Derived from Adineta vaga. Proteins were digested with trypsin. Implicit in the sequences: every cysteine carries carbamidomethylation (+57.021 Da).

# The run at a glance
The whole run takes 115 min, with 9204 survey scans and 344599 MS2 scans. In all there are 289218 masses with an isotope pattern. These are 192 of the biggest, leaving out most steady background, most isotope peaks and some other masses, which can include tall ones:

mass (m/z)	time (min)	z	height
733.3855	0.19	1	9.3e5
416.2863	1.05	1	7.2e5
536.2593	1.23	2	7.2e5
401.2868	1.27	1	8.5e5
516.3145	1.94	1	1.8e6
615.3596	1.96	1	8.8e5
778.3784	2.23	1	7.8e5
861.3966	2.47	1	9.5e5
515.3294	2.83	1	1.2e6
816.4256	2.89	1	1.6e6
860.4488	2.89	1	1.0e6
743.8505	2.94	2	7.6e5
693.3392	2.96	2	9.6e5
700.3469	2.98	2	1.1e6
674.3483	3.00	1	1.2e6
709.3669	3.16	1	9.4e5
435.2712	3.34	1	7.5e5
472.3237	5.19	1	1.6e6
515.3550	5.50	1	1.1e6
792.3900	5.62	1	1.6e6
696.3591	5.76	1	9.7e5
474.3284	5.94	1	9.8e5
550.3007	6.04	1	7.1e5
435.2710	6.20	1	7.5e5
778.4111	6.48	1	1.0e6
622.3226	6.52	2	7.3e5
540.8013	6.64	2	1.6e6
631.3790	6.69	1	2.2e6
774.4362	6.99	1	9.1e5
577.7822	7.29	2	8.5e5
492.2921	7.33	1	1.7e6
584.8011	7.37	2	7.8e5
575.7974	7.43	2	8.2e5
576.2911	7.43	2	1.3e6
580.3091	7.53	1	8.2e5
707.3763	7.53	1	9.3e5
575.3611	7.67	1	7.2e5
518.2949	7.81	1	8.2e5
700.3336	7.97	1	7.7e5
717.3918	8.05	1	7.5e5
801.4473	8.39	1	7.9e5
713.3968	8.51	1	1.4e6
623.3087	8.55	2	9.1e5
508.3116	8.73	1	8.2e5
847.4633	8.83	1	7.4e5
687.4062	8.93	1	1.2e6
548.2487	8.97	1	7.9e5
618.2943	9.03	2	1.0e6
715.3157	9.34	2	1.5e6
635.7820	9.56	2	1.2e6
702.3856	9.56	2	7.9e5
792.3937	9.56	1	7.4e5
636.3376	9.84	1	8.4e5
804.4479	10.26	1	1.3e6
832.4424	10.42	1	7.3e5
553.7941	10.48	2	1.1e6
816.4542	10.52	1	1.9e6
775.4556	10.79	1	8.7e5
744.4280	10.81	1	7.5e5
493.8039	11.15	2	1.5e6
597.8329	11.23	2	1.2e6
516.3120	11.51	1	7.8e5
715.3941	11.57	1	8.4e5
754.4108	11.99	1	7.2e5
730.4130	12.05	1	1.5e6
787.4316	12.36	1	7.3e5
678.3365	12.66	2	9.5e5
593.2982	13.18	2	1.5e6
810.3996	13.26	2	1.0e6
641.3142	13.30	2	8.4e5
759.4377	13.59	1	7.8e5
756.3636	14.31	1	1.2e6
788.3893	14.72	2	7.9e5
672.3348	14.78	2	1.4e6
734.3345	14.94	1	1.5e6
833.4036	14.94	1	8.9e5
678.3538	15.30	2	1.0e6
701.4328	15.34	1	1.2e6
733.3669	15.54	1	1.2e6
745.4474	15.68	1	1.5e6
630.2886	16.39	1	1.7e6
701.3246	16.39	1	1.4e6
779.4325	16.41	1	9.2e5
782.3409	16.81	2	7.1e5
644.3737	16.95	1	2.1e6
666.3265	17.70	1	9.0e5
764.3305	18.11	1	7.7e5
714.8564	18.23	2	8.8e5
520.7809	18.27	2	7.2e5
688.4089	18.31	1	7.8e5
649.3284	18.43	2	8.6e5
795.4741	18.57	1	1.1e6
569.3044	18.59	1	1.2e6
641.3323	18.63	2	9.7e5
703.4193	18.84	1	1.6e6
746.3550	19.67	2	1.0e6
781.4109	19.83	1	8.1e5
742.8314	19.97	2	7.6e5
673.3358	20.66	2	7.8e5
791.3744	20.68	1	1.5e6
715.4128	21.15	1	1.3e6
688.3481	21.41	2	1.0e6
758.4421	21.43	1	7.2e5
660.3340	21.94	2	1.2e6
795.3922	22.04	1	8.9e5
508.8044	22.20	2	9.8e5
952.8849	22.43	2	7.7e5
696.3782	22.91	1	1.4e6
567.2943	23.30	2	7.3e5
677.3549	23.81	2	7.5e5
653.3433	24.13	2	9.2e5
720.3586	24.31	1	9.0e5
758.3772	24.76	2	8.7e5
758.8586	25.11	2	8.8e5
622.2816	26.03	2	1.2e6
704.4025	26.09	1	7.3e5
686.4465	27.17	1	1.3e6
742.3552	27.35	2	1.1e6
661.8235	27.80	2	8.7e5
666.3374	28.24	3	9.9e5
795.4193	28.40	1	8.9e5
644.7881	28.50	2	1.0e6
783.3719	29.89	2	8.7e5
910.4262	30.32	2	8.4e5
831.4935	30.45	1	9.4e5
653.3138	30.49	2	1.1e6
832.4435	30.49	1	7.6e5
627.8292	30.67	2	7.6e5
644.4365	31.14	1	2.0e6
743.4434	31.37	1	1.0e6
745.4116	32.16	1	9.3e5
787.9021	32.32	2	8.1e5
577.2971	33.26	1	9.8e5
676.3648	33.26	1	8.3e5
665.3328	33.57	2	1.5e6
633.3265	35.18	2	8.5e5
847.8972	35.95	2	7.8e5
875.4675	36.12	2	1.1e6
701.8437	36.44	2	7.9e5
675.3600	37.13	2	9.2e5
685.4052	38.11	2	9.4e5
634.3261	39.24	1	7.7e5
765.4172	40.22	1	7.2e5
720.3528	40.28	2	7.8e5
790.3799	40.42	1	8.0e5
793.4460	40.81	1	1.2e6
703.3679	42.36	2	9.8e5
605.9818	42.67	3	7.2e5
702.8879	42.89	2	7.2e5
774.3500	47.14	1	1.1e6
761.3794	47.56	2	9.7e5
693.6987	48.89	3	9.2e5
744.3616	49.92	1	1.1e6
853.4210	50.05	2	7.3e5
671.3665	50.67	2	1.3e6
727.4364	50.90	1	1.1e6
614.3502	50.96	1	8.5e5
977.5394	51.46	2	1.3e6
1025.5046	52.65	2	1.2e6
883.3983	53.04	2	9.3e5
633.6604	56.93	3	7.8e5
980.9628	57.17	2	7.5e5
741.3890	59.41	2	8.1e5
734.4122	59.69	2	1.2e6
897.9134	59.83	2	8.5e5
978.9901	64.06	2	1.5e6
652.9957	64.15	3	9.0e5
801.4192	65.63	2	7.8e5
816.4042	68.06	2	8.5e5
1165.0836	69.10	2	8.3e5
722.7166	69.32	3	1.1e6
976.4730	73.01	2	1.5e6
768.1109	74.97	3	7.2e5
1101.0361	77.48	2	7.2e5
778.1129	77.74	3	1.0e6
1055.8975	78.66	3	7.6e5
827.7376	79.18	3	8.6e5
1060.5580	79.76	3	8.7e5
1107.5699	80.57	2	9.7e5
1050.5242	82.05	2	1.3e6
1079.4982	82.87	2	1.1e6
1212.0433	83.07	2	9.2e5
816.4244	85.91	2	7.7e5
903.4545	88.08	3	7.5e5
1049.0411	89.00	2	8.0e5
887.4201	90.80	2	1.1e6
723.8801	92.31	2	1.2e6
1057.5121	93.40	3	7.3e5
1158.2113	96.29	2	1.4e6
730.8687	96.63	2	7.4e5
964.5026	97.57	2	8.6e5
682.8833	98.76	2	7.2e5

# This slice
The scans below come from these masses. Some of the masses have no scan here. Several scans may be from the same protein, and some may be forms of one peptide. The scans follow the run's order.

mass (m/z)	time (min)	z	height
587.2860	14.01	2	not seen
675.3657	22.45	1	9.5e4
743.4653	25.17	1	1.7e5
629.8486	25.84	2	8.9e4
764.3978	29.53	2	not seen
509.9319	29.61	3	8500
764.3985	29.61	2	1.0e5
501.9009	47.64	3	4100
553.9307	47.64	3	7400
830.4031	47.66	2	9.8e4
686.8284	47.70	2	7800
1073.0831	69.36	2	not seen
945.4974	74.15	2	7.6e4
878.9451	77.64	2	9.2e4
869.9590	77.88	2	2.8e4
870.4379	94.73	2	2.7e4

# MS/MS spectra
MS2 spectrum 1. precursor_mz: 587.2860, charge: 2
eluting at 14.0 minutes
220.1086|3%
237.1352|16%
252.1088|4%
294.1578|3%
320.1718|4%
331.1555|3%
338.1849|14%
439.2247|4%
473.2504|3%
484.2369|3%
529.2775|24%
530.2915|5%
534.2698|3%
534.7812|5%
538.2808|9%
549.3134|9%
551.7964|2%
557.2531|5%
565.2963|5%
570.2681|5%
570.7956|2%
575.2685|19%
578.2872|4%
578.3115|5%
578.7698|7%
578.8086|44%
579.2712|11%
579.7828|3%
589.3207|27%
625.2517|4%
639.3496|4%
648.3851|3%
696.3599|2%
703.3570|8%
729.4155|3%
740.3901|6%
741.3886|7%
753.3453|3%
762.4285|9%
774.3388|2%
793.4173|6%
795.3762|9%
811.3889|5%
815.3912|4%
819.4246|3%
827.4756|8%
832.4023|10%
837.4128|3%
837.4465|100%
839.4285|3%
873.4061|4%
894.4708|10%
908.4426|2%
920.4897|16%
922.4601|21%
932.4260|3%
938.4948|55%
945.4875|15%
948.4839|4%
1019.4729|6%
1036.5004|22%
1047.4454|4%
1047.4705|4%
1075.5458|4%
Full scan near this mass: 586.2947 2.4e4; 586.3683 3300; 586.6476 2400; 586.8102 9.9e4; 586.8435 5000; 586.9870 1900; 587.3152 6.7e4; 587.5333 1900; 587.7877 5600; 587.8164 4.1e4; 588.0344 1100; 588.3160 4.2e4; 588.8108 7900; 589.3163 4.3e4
Best candidate: HNCNVFINR - 90%
From: T-complex protein 1 subunit beta (EDS130_LOCUS4238, A0A814DIE8, Adineta ricciae)
Peak identities: y4 (549.31); y5 (648.39); y6 (762.43); y7 (922.46); y8 (1036.50); b2 (252.11); b5 (625.25); y8-NH3 (1019.47); precursor-H2O²⁺ (578.29); precursor-NH3²⁺ (578.77)
Likely also present: VHTPTTTVYR, 2+, precursor 587.82. Ions: b2 (237.14); b3 (338.18); y5 (639.35); y6 (740.39); b8 (837.45); y8 (938.49)

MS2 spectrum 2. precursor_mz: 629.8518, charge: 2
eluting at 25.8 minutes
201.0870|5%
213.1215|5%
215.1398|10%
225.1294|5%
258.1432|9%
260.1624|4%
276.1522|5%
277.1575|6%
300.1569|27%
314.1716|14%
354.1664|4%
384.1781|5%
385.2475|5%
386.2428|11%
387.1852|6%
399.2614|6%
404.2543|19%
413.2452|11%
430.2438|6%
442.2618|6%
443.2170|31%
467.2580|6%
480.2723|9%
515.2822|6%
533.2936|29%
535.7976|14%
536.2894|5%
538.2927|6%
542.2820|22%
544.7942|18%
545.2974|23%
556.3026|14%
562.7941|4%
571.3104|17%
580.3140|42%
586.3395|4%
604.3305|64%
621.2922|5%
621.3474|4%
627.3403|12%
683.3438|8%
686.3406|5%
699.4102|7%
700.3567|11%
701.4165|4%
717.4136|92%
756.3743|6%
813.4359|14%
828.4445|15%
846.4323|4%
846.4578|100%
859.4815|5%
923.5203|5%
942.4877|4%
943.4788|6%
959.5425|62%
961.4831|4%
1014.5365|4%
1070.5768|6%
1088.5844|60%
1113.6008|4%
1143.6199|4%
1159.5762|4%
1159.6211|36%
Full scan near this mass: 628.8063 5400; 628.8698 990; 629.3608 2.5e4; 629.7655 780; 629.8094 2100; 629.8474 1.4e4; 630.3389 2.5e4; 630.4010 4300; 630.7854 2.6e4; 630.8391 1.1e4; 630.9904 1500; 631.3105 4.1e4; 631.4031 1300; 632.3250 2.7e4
Best candidate: VAELELAEKEK - 99%
From: T-complex protein 1 subunit beta (EDS130_LOCUS4238, A0A814DIE8, Adineta ricciae)
Peak identities: y2 (276.15); y3 (404.25); y4 (533.29); y5 (604.33); y6 (717.41); y7 (846.46); y8 (959.54); y8²⁺ (480.27); y9 (1088.58); y9²⁺ (544.79); y10 (1159.62); y10²⁺ (580.31); b3 (300.16); b5 (542.28); y2-H2O (258.14); y3-H2O (386.24); y4-H2O (515.28); y6-H2O (699.41); y7-H2O (828.44); y9-H2O (1070.58); y10-H2O²⁺ (571.31); int(AE) (201.09); int(AEL) (314.17); int(EKE) (387.19); int(AELE) (443.22); y9²⁺ M+1 (545.30)

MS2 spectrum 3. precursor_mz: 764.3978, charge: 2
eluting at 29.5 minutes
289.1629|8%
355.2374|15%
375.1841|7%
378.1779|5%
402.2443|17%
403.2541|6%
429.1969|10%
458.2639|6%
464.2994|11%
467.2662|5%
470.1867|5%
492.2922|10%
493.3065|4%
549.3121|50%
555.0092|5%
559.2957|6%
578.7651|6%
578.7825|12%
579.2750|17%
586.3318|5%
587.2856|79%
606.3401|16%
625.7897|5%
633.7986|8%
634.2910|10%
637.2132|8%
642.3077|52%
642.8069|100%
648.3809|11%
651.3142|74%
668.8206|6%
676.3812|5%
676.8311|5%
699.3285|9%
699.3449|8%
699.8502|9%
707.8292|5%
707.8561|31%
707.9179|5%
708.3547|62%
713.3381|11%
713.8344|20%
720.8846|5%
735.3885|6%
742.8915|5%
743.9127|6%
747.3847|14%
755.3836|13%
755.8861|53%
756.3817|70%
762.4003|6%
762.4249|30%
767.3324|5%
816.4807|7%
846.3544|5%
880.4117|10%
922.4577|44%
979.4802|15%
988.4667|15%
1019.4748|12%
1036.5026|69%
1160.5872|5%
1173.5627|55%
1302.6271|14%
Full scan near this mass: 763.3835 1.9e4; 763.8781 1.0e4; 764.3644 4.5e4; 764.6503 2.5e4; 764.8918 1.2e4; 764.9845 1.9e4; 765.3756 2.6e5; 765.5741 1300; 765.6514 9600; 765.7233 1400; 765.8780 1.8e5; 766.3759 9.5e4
Relative to scan 1, this peptide measures about 354.22 Da heavier. Shared peaks include scan 1's y4, y5, y6, y7 and y8. Shifted by that mass: that scan's b2 to 606.34 (b5 here), b5 to 979.48 (b8 here).
Best candidate: ILQHNCNVFINR - 99%
From: T-complex protein 1 subunit beta (EDS130_LOCUS4238, A0A814DIE8, Adineta ricciae)
Peak identities: y2 (289.16); y3 (402.24); y4 (549.31); y5 (648.38); y6 (762.42); y7 (922.46); y8 (1036.50); y9 (1173.56); y9²⁺ (587.29); y10²⁺ (651.31); y11²⁺ (707.86); b3 (355.24); b4 (492.29); b5 (606.34); b7 (880.41); b8 (979.48); y8-NH3 (1019.47); y9-NH3²⁺ (578.77); y10-NH3²⁺ (642.81); y11-NH3²⁺ (699.34); b11-NH3²⁺ (668.82); a4 (464.30); precursor-NH3²⁺ (755.89); y11-NH3²⁺ M+1 (699.85); precursor-NH3²⁺ M+1 (756.38)

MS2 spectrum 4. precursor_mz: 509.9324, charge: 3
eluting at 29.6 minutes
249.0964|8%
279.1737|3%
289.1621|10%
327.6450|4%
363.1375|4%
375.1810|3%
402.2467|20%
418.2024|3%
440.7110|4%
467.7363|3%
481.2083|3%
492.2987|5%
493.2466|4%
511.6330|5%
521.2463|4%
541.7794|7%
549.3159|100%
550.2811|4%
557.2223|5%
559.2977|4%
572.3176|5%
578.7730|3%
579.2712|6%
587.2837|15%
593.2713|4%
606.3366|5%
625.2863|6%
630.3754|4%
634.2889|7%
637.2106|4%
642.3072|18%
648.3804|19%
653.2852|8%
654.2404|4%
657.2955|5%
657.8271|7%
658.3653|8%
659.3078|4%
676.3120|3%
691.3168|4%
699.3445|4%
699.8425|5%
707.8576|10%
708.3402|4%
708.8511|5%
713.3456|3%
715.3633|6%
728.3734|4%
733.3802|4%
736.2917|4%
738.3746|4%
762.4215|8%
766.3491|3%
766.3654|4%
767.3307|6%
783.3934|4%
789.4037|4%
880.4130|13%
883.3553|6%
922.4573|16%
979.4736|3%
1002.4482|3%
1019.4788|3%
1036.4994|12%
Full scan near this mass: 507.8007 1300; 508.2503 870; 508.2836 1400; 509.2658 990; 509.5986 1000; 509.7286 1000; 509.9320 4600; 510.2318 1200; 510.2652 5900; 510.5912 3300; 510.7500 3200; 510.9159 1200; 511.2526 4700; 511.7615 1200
The same neutral mass as scan 3, in a different charge state and at about the same time. The peaks in common include that scan's y3, y4, y5, y6, y7, y8, y9²⁺ and y11²⁺.
Best candidate: ILQHNCNVFINR - 99%
From: T-complex protein 1 subunit beta (EDS130_LOCUS4238, A0A814DIE8, Adineta ricciae)
Peak identities: y2 (289.16); y3 (402.25); y4 (549.32); y5 (648.38); y6 (762.42); y7 (922.46); y8 (1036.50); y9²⁺ (587.28); y11²⁺ (707.86); b4 (492.30); b5 (606.34); b6 (766.37); b7 (880.41); b7²⁺ (440.71); b8 (979.47); y8-NH3 (1019.48); y9-NH3²⁺ (578.77); y11-NH3²⁺ (699.34); b6-NH3²⁺ (375.18); a6 (738.37); y11-NH3²⁺ M+1 (699.84)

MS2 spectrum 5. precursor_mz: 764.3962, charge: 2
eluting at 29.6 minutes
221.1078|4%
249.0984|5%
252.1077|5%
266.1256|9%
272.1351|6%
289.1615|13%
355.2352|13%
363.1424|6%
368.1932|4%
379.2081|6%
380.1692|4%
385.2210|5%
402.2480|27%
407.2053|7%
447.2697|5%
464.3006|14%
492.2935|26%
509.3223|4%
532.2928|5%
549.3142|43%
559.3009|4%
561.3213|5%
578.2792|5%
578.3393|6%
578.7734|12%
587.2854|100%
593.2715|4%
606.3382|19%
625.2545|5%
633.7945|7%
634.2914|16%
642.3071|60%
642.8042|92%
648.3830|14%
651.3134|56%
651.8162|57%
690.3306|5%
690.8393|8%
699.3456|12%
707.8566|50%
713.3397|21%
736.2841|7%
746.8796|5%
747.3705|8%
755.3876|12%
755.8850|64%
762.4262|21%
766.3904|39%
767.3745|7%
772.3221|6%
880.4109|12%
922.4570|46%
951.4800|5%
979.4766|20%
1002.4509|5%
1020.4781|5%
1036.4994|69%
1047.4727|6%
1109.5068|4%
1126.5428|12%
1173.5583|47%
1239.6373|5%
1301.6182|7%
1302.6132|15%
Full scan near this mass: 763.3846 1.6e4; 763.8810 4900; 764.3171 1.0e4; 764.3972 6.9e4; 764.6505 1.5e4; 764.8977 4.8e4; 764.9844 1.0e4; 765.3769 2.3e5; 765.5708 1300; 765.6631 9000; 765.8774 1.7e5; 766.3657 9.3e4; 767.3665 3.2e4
Same neutral mass as scan 4, in a different charge state and at about the same time. Shared peaks include that scan's y3, y4, y5, y6, y7, y8, y9²⁺ and y11²⁺.
Best candidate: ILQHNCNVFINR - 99%
From: T-complex protein 1 subunit beta (EDS130_LOCUS4238, A0A814DIE8, Adineta ricciae)
Peak identities: y2 (289.16); y3 (402.25); y4 (549.31); y5 (648.38); y6 (762.43); y7 (922.46); y8 (1036.50); y9 (1173.56); y9²⁺ (587.29); y10 (1301.62); y10²⁺ (651.31); y11²⁺ (707.86); b3 (355.24); b4 (492.29); b5 (606.34); b7 (880.41); b8 (979.48); b9 (1126.54); b10 (1239.64); y2-NH3 (272.14); y3-NH3 (385.22); y4-NH3 (532.29); y9-NH3²⁺ (578.77); y10-NH3²⁺ (642.80); y11-NH3²⁺ (699.35); a4 (464.30); a5 (578.34); a8 (951.48); precursor-H2O²⁺ (755.39); precursor-NH3²⁺ (755.89); int(HN) (252.11); int(QH) (266.13); int(LQH) (379.21); int(QHN) (380.17); y10²⁺ M+1 (651.82)

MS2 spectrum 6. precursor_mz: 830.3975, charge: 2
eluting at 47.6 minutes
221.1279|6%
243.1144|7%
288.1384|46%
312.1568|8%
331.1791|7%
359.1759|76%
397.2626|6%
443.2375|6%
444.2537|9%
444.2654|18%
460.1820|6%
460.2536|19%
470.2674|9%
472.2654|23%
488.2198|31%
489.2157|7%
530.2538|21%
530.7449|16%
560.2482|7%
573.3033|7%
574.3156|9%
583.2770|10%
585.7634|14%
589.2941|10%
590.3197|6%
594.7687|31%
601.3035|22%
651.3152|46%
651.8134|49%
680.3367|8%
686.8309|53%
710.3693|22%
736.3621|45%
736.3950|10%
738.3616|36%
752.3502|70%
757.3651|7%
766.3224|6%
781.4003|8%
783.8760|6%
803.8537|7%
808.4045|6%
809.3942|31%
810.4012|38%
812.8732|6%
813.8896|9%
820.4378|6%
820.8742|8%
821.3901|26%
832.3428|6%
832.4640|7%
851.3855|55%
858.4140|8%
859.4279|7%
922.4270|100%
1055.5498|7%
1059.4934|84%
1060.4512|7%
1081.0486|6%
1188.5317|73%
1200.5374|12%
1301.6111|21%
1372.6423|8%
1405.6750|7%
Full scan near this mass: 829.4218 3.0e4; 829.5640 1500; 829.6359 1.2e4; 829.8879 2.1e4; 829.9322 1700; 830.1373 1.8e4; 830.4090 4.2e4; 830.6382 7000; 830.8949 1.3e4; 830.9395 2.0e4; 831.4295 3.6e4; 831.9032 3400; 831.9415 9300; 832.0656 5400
Best candidate: GVMAIEHADFEGVER - 99%
From: T-complex protein 1 subunit beta (EDS130_LOCUS4238, A0A814DIE8, Adineta ricciae)
Peak identities: y4 (460.25); y5 (589.29); y6 (736.36); y7 (851.39); y8 (922.43); y9 (1059.49); y9²⁺ (530.25); y10 (1188.53); y10²⁺ (594.77); y11 (1301.61); y11²⁺ (651.32); y12 (1372.64); y12²⁺ (686.83); y13²⁺ (752.35); b3 (288.14); b4 (359.18); b5 (472.27); b6 (601.30); b7 (738.36); b8 (809.39); b11 (1200.54); y10-H2O²⁺ (585.76); a4 (331.18); a5 (444.27); a7 (710.37); a8 (781.40); precursor-H2O²⁺ (821.39); y11²⁺ M+1 (651.81)

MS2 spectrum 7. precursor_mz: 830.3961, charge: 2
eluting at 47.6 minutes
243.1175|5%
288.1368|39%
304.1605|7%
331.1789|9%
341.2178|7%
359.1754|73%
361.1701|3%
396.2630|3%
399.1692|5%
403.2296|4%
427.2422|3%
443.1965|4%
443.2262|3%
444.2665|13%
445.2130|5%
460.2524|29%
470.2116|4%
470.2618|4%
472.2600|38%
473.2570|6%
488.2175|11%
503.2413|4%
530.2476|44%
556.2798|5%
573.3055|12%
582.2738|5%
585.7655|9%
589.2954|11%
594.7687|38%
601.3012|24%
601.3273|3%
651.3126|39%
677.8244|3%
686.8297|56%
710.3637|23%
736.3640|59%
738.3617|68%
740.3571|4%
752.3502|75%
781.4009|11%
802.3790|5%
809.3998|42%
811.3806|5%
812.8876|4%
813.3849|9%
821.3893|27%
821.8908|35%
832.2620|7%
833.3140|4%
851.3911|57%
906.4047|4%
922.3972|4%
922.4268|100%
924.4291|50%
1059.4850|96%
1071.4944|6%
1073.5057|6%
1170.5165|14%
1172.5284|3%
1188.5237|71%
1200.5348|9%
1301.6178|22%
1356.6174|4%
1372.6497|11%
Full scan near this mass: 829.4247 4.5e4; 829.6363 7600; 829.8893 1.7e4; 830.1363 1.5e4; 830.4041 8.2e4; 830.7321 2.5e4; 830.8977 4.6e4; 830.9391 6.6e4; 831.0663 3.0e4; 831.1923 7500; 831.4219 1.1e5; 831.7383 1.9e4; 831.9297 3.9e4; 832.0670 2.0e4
Same precursor as scan 6 and at about the same time. Recurring here: that scan's y9²⁺, y10, y10²⁺, y11, y11²⁺, y12, y12²⁺ and y13²⁺.
Best candidate: GVMAIEHADFEGVER - 99%
From: T-complex protein 1 subunit beta (EDS130_LOCUS4238, A0A814DIE8, Adineta ricciae)
Peak identities: y2 (304.16); y3 (403.23); y4 (460.25); y5 (589.30); y6 (736.36); y7 (851.39); y8 (922.43); y9 (1059.49); y9²⁺ (530.25); y10 (1188.52); y10²⁺ (594.77); y11 (1301.62); y11²⁺ (651.31); y12 (1372.65); y12²⁺ (686.83); y13²⁺ (752.35); b3 (288.14); b4 (359.18); b5 (472.26); b6 (601.30); b7 (738.36); b8 (809.40); b9 (924.43); b10 (1071.49); b11 (1200.53); b13 (1356.62); y4-NH3 (443.23); y10-H2O (1170.52); y10-H2O²⁺ (585.77); y12-H2O²⁺ (677.82); a4 (331.18); a5 (444.27); a6 (573.31); a7 (710.36); a8 (781.40); precursor-H2O²⁺ (821.39); int(MAIE) (445.21); precursor-H2O²⁺ M+1 (821.89)

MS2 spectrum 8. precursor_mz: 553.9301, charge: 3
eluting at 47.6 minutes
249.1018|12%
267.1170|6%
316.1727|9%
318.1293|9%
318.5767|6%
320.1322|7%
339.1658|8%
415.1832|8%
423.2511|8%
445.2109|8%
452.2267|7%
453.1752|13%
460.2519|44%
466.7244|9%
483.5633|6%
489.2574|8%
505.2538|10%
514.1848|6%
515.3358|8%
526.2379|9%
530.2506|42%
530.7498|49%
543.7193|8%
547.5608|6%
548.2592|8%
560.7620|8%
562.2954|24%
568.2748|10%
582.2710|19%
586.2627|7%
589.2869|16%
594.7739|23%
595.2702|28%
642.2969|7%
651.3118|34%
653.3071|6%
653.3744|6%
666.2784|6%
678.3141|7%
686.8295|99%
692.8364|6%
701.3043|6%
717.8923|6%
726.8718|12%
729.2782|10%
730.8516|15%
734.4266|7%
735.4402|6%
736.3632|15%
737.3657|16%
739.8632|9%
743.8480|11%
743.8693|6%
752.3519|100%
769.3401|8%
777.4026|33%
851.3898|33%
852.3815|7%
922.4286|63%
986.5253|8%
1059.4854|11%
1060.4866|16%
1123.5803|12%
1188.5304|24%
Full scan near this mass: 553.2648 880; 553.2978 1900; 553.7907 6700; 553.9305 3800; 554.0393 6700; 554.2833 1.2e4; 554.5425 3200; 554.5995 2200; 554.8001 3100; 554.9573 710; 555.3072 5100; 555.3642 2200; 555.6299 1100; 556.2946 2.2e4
Same neutral mass as scan 7, at another charge and at about the same time. Shared peaks include that scan's y8, y9, y9²⁺, y10, y10²⁺, y11²⁺, y12²⁺ and y13²⁺.
Best candidate: GVMAIEHADFEGVER - 99%
From: T-complex protein 1 subunit beta (EDS130_LOCUS4238, A0A814DIE8, Adineta ricciae)
Peak identities: y4 (460.25); y6 (736.36); y7 (851.39); y8 (922.43); y9 (1059.49); y9²⁺ (530.25); y10 (1188.53); y10²⁺ (594.77); y11²⁺ (651.31); y12²⁺ (686.83); y13²⁺ (752.35); y12-NH3²⁺ (678.31); precursor-NH3³⁺ (548.26); int(EGVE) (415.18); int(MAIE) (445.21); int(EHAD) (453.18); y9²⁺ M+1 (530.75); y10²⁺ M+1 (595.27)

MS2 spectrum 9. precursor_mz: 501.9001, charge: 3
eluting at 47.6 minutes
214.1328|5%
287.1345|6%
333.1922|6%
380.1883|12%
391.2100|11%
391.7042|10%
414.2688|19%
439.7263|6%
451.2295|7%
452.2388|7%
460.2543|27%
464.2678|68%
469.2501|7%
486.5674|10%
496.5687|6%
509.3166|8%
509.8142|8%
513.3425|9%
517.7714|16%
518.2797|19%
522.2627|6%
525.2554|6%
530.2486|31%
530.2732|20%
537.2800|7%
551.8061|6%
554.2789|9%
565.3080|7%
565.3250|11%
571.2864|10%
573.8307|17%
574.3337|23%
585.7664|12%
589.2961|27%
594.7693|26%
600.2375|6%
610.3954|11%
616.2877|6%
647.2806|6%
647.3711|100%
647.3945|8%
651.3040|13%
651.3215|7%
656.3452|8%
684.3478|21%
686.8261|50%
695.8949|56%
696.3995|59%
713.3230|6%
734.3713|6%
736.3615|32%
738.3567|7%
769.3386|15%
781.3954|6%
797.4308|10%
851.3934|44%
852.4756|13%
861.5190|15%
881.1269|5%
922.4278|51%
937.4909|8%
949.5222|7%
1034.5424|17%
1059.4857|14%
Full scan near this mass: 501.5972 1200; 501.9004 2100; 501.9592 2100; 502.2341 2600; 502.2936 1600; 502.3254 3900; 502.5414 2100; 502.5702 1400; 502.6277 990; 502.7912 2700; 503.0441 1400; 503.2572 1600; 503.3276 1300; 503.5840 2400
Relative to scan 8, this peptide measures about 156.09 Da lighter. The two peak together, so the shorter may have broken off the longer in the ion source. Recurring here: scan 8's y6, y7, y8, y9, y9²⁺, y10²⁺, y11²⁺ and y12²⁺.
Best candidate: MAIEHADFEGVER - 99%
From: T-complex protein 1 subunit beta (EDS130_LOCUS4238, A0A814DIE8, Adineta ricciae)
Peak identities: y4 (460.25); y5 (589.30); y6 (736.36); y7 (851.39); y8 (922.43); y9 (1059.49); y9²⁺ (530.25); y10²⁺ (594.77); y11²⁺ (651.30); y12²⁺ (686.83); y2-NH3 (287.13); y5-H2O (571.29); y10-H2O²⁺ (585.77); int(AIEH) (451.23)

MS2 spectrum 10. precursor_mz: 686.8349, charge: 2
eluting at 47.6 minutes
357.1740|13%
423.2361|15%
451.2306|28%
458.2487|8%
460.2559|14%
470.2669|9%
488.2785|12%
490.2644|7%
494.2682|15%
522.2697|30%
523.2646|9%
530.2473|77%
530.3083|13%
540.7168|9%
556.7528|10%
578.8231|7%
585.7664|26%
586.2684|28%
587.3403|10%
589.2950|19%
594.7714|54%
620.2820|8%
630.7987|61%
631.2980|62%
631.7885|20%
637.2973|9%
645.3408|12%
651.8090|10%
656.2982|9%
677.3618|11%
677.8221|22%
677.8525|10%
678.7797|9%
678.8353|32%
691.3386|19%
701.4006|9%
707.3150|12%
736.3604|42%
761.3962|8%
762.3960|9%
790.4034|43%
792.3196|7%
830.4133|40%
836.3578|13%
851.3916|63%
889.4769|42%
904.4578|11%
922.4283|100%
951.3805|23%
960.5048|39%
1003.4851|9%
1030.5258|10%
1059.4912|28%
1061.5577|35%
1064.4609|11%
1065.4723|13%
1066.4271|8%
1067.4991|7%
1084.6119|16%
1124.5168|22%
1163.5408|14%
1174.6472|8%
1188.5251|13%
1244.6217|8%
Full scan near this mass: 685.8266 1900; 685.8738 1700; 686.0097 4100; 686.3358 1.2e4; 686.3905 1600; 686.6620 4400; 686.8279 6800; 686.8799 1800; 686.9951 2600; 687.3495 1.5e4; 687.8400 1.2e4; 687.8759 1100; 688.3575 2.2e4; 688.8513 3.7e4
Relative to scan 9, this peptide measures about 131.02 Da lighter. The peaks in common include that scan's y4, y5, y6, y7, y8, y9, y9²⁺ and y10²⁺.
Best candidate: AIEHADFEGVER - 99%
From: T-complex protein 1 subunit beta (EDS130_LOCUS4238, A0A814DIE8, Adineta ricciae)
Peak identities: y4 (460.26); y5 (589.30); y6 (736.36); y7 (851.39); y8 (922.43); y9 (1059.49); y9²⁺ (530.25); y10 (1188.53); y10²⁺ (594.77); b4 (451.23); b5 (522.27); b6 (637.30); y10-H2O²⁺ (585.77); a4 (423.24); precursor-H2O²⁺ (677.82); y10-H2O²⁺ M+1 (586.27)

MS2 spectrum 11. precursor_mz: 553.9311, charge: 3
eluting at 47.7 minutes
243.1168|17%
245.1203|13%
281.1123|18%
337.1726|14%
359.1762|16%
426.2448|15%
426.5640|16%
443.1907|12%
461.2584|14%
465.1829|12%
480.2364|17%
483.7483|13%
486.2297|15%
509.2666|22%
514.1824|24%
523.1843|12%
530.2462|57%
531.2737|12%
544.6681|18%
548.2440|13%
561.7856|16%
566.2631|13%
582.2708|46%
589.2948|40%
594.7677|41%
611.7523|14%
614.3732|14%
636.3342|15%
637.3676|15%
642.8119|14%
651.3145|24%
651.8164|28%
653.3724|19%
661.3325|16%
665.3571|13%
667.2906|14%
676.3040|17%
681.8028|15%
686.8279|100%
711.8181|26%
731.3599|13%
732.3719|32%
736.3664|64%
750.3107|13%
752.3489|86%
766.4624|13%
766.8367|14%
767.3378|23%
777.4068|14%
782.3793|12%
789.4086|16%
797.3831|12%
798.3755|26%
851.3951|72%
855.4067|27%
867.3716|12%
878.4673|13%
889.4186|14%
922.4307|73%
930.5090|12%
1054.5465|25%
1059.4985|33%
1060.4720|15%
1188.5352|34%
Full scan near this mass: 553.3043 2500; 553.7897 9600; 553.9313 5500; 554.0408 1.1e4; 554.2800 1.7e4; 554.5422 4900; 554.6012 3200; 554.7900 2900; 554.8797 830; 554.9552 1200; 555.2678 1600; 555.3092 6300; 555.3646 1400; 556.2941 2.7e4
The same precursor as scan 8 and at about the same time. Shared peaks include that scan's y8, y9, y9²⁺, y10, y10²⁺, y11²⁺, y12²⁺ and y13²⁺.
Best candidate: GVMAIEHADFEGVER - 99%
From: T-complex protein 1 subunit beta (EDS130_LOCUS4238, A0A814DIE8, Adineta ricciae)
Peak identities: y5 (589.29); y6 (736.37); y7 (851.40); y8 (922.43); y9 (1059.50); y9²⁺ (530.25); y10 (1188.54); y10²⁺ (594.77); y11²⁺ (651.31); y12²⁺ (686.83); y13²⁺ (752.35); b4 (359.18); y11²⁺ M+1 (651.82)

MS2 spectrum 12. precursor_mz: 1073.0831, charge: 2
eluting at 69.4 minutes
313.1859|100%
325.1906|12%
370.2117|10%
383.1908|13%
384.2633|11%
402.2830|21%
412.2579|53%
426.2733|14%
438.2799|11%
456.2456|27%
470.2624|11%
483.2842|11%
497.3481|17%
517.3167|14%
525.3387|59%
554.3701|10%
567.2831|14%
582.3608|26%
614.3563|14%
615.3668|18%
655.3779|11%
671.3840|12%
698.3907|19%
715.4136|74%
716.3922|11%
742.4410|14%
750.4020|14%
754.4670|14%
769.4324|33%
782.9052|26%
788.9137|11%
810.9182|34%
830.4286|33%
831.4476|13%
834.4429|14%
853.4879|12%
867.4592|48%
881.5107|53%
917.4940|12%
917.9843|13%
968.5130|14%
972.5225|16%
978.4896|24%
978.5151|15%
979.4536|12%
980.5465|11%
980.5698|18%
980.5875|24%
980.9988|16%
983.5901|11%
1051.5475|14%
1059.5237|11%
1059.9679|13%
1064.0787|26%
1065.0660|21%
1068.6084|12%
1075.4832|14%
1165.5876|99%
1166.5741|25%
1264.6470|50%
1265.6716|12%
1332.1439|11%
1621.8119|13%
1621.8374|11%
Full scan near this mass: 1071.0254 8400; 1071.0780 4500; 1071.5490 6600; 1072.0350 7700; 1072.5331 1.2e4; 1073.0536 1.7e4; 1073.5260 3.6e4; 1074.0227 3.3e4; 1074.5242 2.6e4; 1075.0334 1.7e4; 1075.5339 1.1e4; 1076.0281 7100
Best candidate: LAQVLGGEIVSTFDTPDKVR - 99%
From: T-complex protein 1 subunit beta (EDS130_LOCUS4238, A0A814DIE8, Adineta ricciae)
Peak identities: y3 (402.28); y4 (517.32); y5 (614.36); y6 (715.41); y7 (830.43); y10 (1165.59); y11 (1264.65); y15²⁺ (810.92); y16²⁺ (867.46); b3 (313.19); b4 (412.26); b5 (525.34); b6 (582.36); b9 (881.51); b10 (980.57); y6-NH3 (698.39); y18-NH3²⁺ (972.52); b8-H2O (750.40); a4 (384.26); a5 (497.35); a6 (554.37); precursor-H2O²⁺ (1064.08)

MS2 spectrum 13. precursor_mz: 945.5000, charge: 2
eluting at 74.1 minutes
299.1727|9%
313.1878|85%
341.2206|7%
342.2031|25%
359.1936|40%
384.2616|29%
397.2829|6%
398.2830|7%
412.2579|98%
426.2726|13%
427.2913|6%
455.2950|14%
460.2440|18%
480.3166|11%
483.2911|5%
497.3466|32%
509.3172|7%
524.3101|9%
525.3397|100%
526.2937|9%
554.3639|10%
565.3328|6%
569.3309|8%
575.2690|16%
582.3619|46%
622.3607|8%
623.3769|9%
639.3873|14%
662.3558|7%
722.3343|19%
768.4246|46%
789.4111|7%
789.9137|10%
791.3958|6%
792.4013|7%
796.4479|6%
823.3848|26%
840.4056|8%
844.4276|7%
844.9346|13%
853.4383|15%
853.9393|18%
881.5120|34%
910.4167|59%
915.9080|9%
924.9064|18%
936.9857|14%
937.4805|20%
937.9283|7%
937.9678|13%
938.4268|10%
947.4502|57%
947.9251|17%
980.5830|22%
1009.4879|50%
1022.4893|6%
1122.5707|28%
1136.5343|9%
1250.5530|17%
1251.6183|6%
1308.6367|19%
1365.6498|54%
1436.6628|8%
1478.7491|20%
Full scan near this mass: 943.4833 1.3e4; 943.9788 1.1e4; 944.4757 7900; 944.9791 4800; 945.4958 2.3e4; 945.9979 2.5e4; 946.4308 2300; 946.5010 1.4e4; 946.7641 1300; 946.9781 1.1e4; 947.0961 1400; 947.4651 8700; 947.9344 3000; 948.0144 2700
Against scan 12, the neutral mass is about 255.17 Da lighter. The peaks in common include that scan's b3, b4, b5, b6, b9 and b10. Shifted by that mass: that scan's y5 to 359.19 (y3 here), y6 to 460.24 (y4 here), y7 to 575.27 (y5 here), y10 to 910.42 (y8 here), y11 to 1009.49 (y9 here).
Best candidate: LAQVLGGEIVSTFDTPDK - 99%
From: T-complex protein 1 subunit beta (EDS130_LOCUS4238, A0A814DIE8, Adineta ricciae)
Peak identities: y3 (359.19); y4 (460.24); y5 (575.27); y6 (722.33); y7 (823.38); y8 (910.42); y9 (1009.49); y10 (1122.57); y11 (1251.62); y12 (1308.64); y13 (1365.65); y14 (1478.75); y15²⁺ (789.41); y16²⁺ (853.44); b3 (313.19); b4 (412.26); b5 (525.34); b6 (582.36); b7 (639.39); b8 (768.42); b9 (881.51); b10 (980.58); y16-H2O²⁺ (844.43); y16-NH3²⁺ (844.93); b6-NH3 (565.33); b7-NH3 (622.36); a4 (384.26); a5 (497.35); a6 (554.36); precursor-NH3²⁺ (936.99); int(AQV) (299.17); int(QVL) (341.22); int(EIV) (342.20); y15²⁺ M+1 (789.91); y16²⁺ M+1 (853.94); precursor-NH3²⁺ M+1 (937.48)

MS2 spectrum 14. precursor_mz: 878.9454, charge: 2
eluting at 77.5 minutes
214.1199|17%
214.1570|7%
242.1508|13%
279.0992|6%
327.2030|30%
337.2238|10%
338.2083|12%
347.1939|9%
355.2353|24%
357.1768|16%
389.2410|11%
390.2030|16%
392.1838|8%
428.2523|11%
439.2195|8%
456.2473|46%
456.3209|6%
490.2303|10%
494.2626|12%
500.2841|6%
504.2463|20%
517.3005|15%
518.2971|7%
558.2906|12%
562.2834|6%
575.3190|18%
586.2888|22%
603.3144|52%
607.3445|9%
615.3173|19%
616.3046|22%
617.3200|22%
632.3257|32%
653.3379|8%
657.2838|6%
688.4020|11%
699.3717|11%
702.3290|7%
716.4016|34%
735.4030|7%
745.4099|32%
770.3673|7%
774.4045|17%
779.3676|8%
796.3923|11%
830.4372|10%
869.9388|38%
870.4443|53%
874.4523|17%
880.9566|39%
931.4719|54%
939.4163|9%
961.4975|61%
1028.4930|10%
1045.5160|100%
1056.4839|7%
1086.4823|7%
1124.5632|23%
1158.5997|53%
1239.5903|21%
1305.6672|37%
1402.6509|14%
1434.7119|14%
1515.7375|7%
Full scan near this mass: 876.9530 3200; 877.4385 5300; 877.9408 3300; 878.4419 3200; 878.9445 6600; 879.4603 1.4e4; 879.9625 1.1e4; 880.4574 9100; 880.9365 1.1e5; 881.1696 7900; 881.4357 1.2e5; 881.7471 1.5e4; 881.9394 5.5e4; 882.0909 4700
Best candidate: QLIYDYPEQLFAEK - 99%
From: T-complex protein 1 subunit beta (EDS130_LOCUS4238, A0A814DIE8, Adineta ricciae)
Peak identities: y3 (347.19); y4 (494.26); y5 (607.34); y6 (735.40); y8 (961.50); y9 (1124.56); y10 (1239.59); y11 (1402.65); y12 (1515.74); b2 (242.15); b3 (355.24); b4 (518.30); b6 (796.39); b3-H2O (337.22); b3-NH3 (338.21); b4-H2O (500.28); b5-H2O (615.32); b5-NH3 (616.30); b6-NH3 (779.37); a2 (214.16); precursor-H2O²⁺ (869.94); int(IYD) (392.18); precursor-H2O²⁺ M+1 (870.44)

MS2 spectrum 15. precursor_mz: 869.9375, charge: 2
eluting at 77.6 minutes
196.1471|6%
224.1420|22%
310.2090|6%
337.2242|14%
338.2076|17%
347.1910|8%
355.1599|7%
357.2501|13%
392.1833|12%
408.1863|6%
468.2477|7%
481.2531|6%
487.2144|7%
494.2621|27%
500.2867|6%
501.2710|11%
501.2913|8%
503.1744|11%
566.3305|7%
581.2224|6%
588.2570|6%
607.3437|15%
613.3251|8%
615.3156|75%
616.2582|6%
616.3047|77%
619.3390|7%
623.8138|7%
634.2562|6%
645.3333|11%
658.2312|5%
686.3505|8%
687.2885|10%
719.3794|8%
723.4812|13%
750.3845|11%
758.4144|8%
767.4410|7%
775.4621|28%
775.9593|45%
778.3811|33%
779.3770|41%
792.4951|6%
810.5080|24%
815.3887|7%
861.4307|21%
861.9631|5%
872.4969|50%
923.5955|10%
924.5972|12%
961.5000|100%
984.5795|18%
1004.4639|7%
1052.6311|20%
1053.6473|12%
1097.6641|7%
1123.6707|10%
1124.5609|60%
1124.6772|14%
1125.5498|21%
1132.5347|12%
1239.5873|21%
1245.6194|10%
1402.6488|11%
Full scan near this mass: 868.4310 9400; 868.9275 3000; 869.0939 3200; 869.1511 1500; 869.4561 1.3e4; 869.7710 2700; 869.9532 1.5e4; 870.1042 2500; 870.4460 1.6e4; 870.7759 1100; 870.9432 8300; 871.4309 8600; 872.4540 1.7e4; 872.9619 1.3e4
Best candidate: no reliable match

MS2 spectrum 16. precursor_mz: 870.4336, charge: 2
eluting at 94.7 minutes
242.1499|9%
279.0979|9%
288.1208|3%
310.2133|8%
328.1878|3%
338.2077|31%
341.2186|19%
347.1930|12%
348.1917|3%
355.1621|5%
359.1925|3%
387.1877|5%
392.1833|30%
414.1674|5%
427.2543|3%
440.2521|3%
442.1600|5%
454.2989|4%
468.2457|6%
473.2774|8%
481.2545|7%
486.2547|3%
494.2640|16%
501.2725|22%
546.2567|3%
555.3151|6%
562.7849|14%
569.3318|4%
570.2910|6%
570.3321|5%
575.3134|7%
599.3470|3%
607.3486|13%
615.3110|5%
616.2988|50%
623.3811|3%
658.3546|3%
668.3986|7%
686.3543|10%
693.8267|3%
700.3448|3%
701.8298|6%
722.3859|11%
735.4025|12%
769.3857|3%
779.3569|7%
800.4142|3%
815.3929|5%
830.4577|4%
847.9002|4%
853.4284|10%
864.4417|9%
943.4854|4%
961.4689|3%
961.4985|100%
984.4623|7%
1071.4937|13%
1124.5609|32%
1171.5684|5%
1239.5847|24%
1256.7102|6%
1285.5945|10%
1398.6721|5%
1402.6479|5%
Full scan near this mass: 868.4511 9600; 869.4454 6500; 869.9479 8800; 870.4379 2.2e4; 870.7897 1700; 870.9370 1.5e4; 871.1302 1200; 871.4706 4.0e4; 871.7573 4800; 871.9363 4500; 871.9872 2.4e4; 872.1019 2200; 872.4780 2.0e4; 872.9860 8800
Compared with scan 14, the neutral mass is about 17.02 Da lighter. Recurring here: scan 14's y3, y4, y5, y6, y8, y9, y10 and y11. Moved by the same mass: that scan's b3 to 338.21, b4 to 501.27, b6 to 779.36.
Best candidate: [-17.0265]-QLIYDYPEQLFAEK - 99%
From: T-complex protein 1 subunit beta (EDS130_LOCUS4238, A0A814DIE8, Adineta ricciae)
Peak identities: y3 (347.19); y4 (494.26); y5 (607.35); y6 (735.40); y7 (864.44); y8 (961.50); y8²⁺ (481.25); y9 (1124.56); y9²⁺ (562.78); y10 (1239.58); y11 (1402.65); y11²⁺ (701.83); b3 (338.21); b4 (501.27); b5 (616.30); b6 (779.36); y8-H2O (943.49); a3 (310.21); a4 (473.28); int(YD) (279.10); int(PEQ) (355.16); int(IYD) (392.18); int(YDY) (442.16); int(PEQL) (468.25); int(PEQLF) (615.31); int(PEQLFA) (686.35)
Likely also present: IQVIDVSMMFSEAIR, 2+, precursor 869.95. Ions: b2 (242.15); b3 (341.22); b4 (454.30); b5 (569.33); y5 (575.31); b6 (668.40); y6 (722.39); y7 (853.43); y8 (984.46); y9 (1071.49); y11 (1285.59); y12 (1398.67)

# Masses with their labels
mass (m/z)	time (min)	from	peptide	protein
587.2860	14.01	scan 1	HNCNVFINR	T-complex protein 1 subunit beta (A0A814DIE8)
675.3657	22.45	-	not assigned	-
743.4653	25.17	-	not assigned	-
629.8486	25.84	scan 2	VAELELAEKEK	T-complex protein 1 subunit beta (A0A814DIE8)
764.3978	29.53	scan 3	ILQHNCNVFINR	T-complex protein 1 subunit beta (A0A814DIE8)
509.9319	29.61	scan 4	ILQHNCNVFINR	T-complex protein 1 subunit beta (A0A814DIE8)
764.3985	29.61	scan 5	ILQHNCNVFINR	T-complex protein 1 subunit beta (A0A814DIE8)
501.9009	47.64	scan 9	MAIEHADFEGVER	T-complex protein 1 subunit beta (A0A814DIE8)
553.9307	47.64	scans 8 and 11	GVMAIEHADFEGVER	T-complex protein 1 subunit beta (A0A814DIE8)
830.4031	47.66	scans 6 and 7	GVMAIEHADFEGVER	T-complex protein 1 subunit beta (A0A814DIE8)
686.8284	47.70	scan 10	AIEHADFEGVER	T-complex protein 1 subunit beta (A0A814DIE8)
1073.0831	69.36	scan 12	LAQVLGGEIVSTFDTPDKVR	T-complex protein 1 subunit beta (A0A814DIE8)
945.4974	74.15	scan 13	LAQVLGGEIVSTFDTPDK	T-complex protein 1 subunit beta (A0A814DIE8)
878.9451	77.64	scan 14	QLIYDYPEQLFAEK	T-complex protein 1 subunit beta (A0A814DIE8)
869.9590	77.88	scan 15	not assigned	-
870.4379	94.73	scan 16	[-17.0265]-QLIYDYPEQLFAEK	T-complex protein 1 subunit beta (A0A814DIE8)

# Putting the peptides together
- Scans 1, 2, 3, 4, 5, 6, 7, 8, 9, 10, 11, 12, 13, 14 and 16: 9 peptides of T-complex protein 1 subunit beta (EDS130_LOCUS4238, A0A814DIE8, Adineta ricciae). These scans cover residues 271-281 and 289-349 of its 542 residues.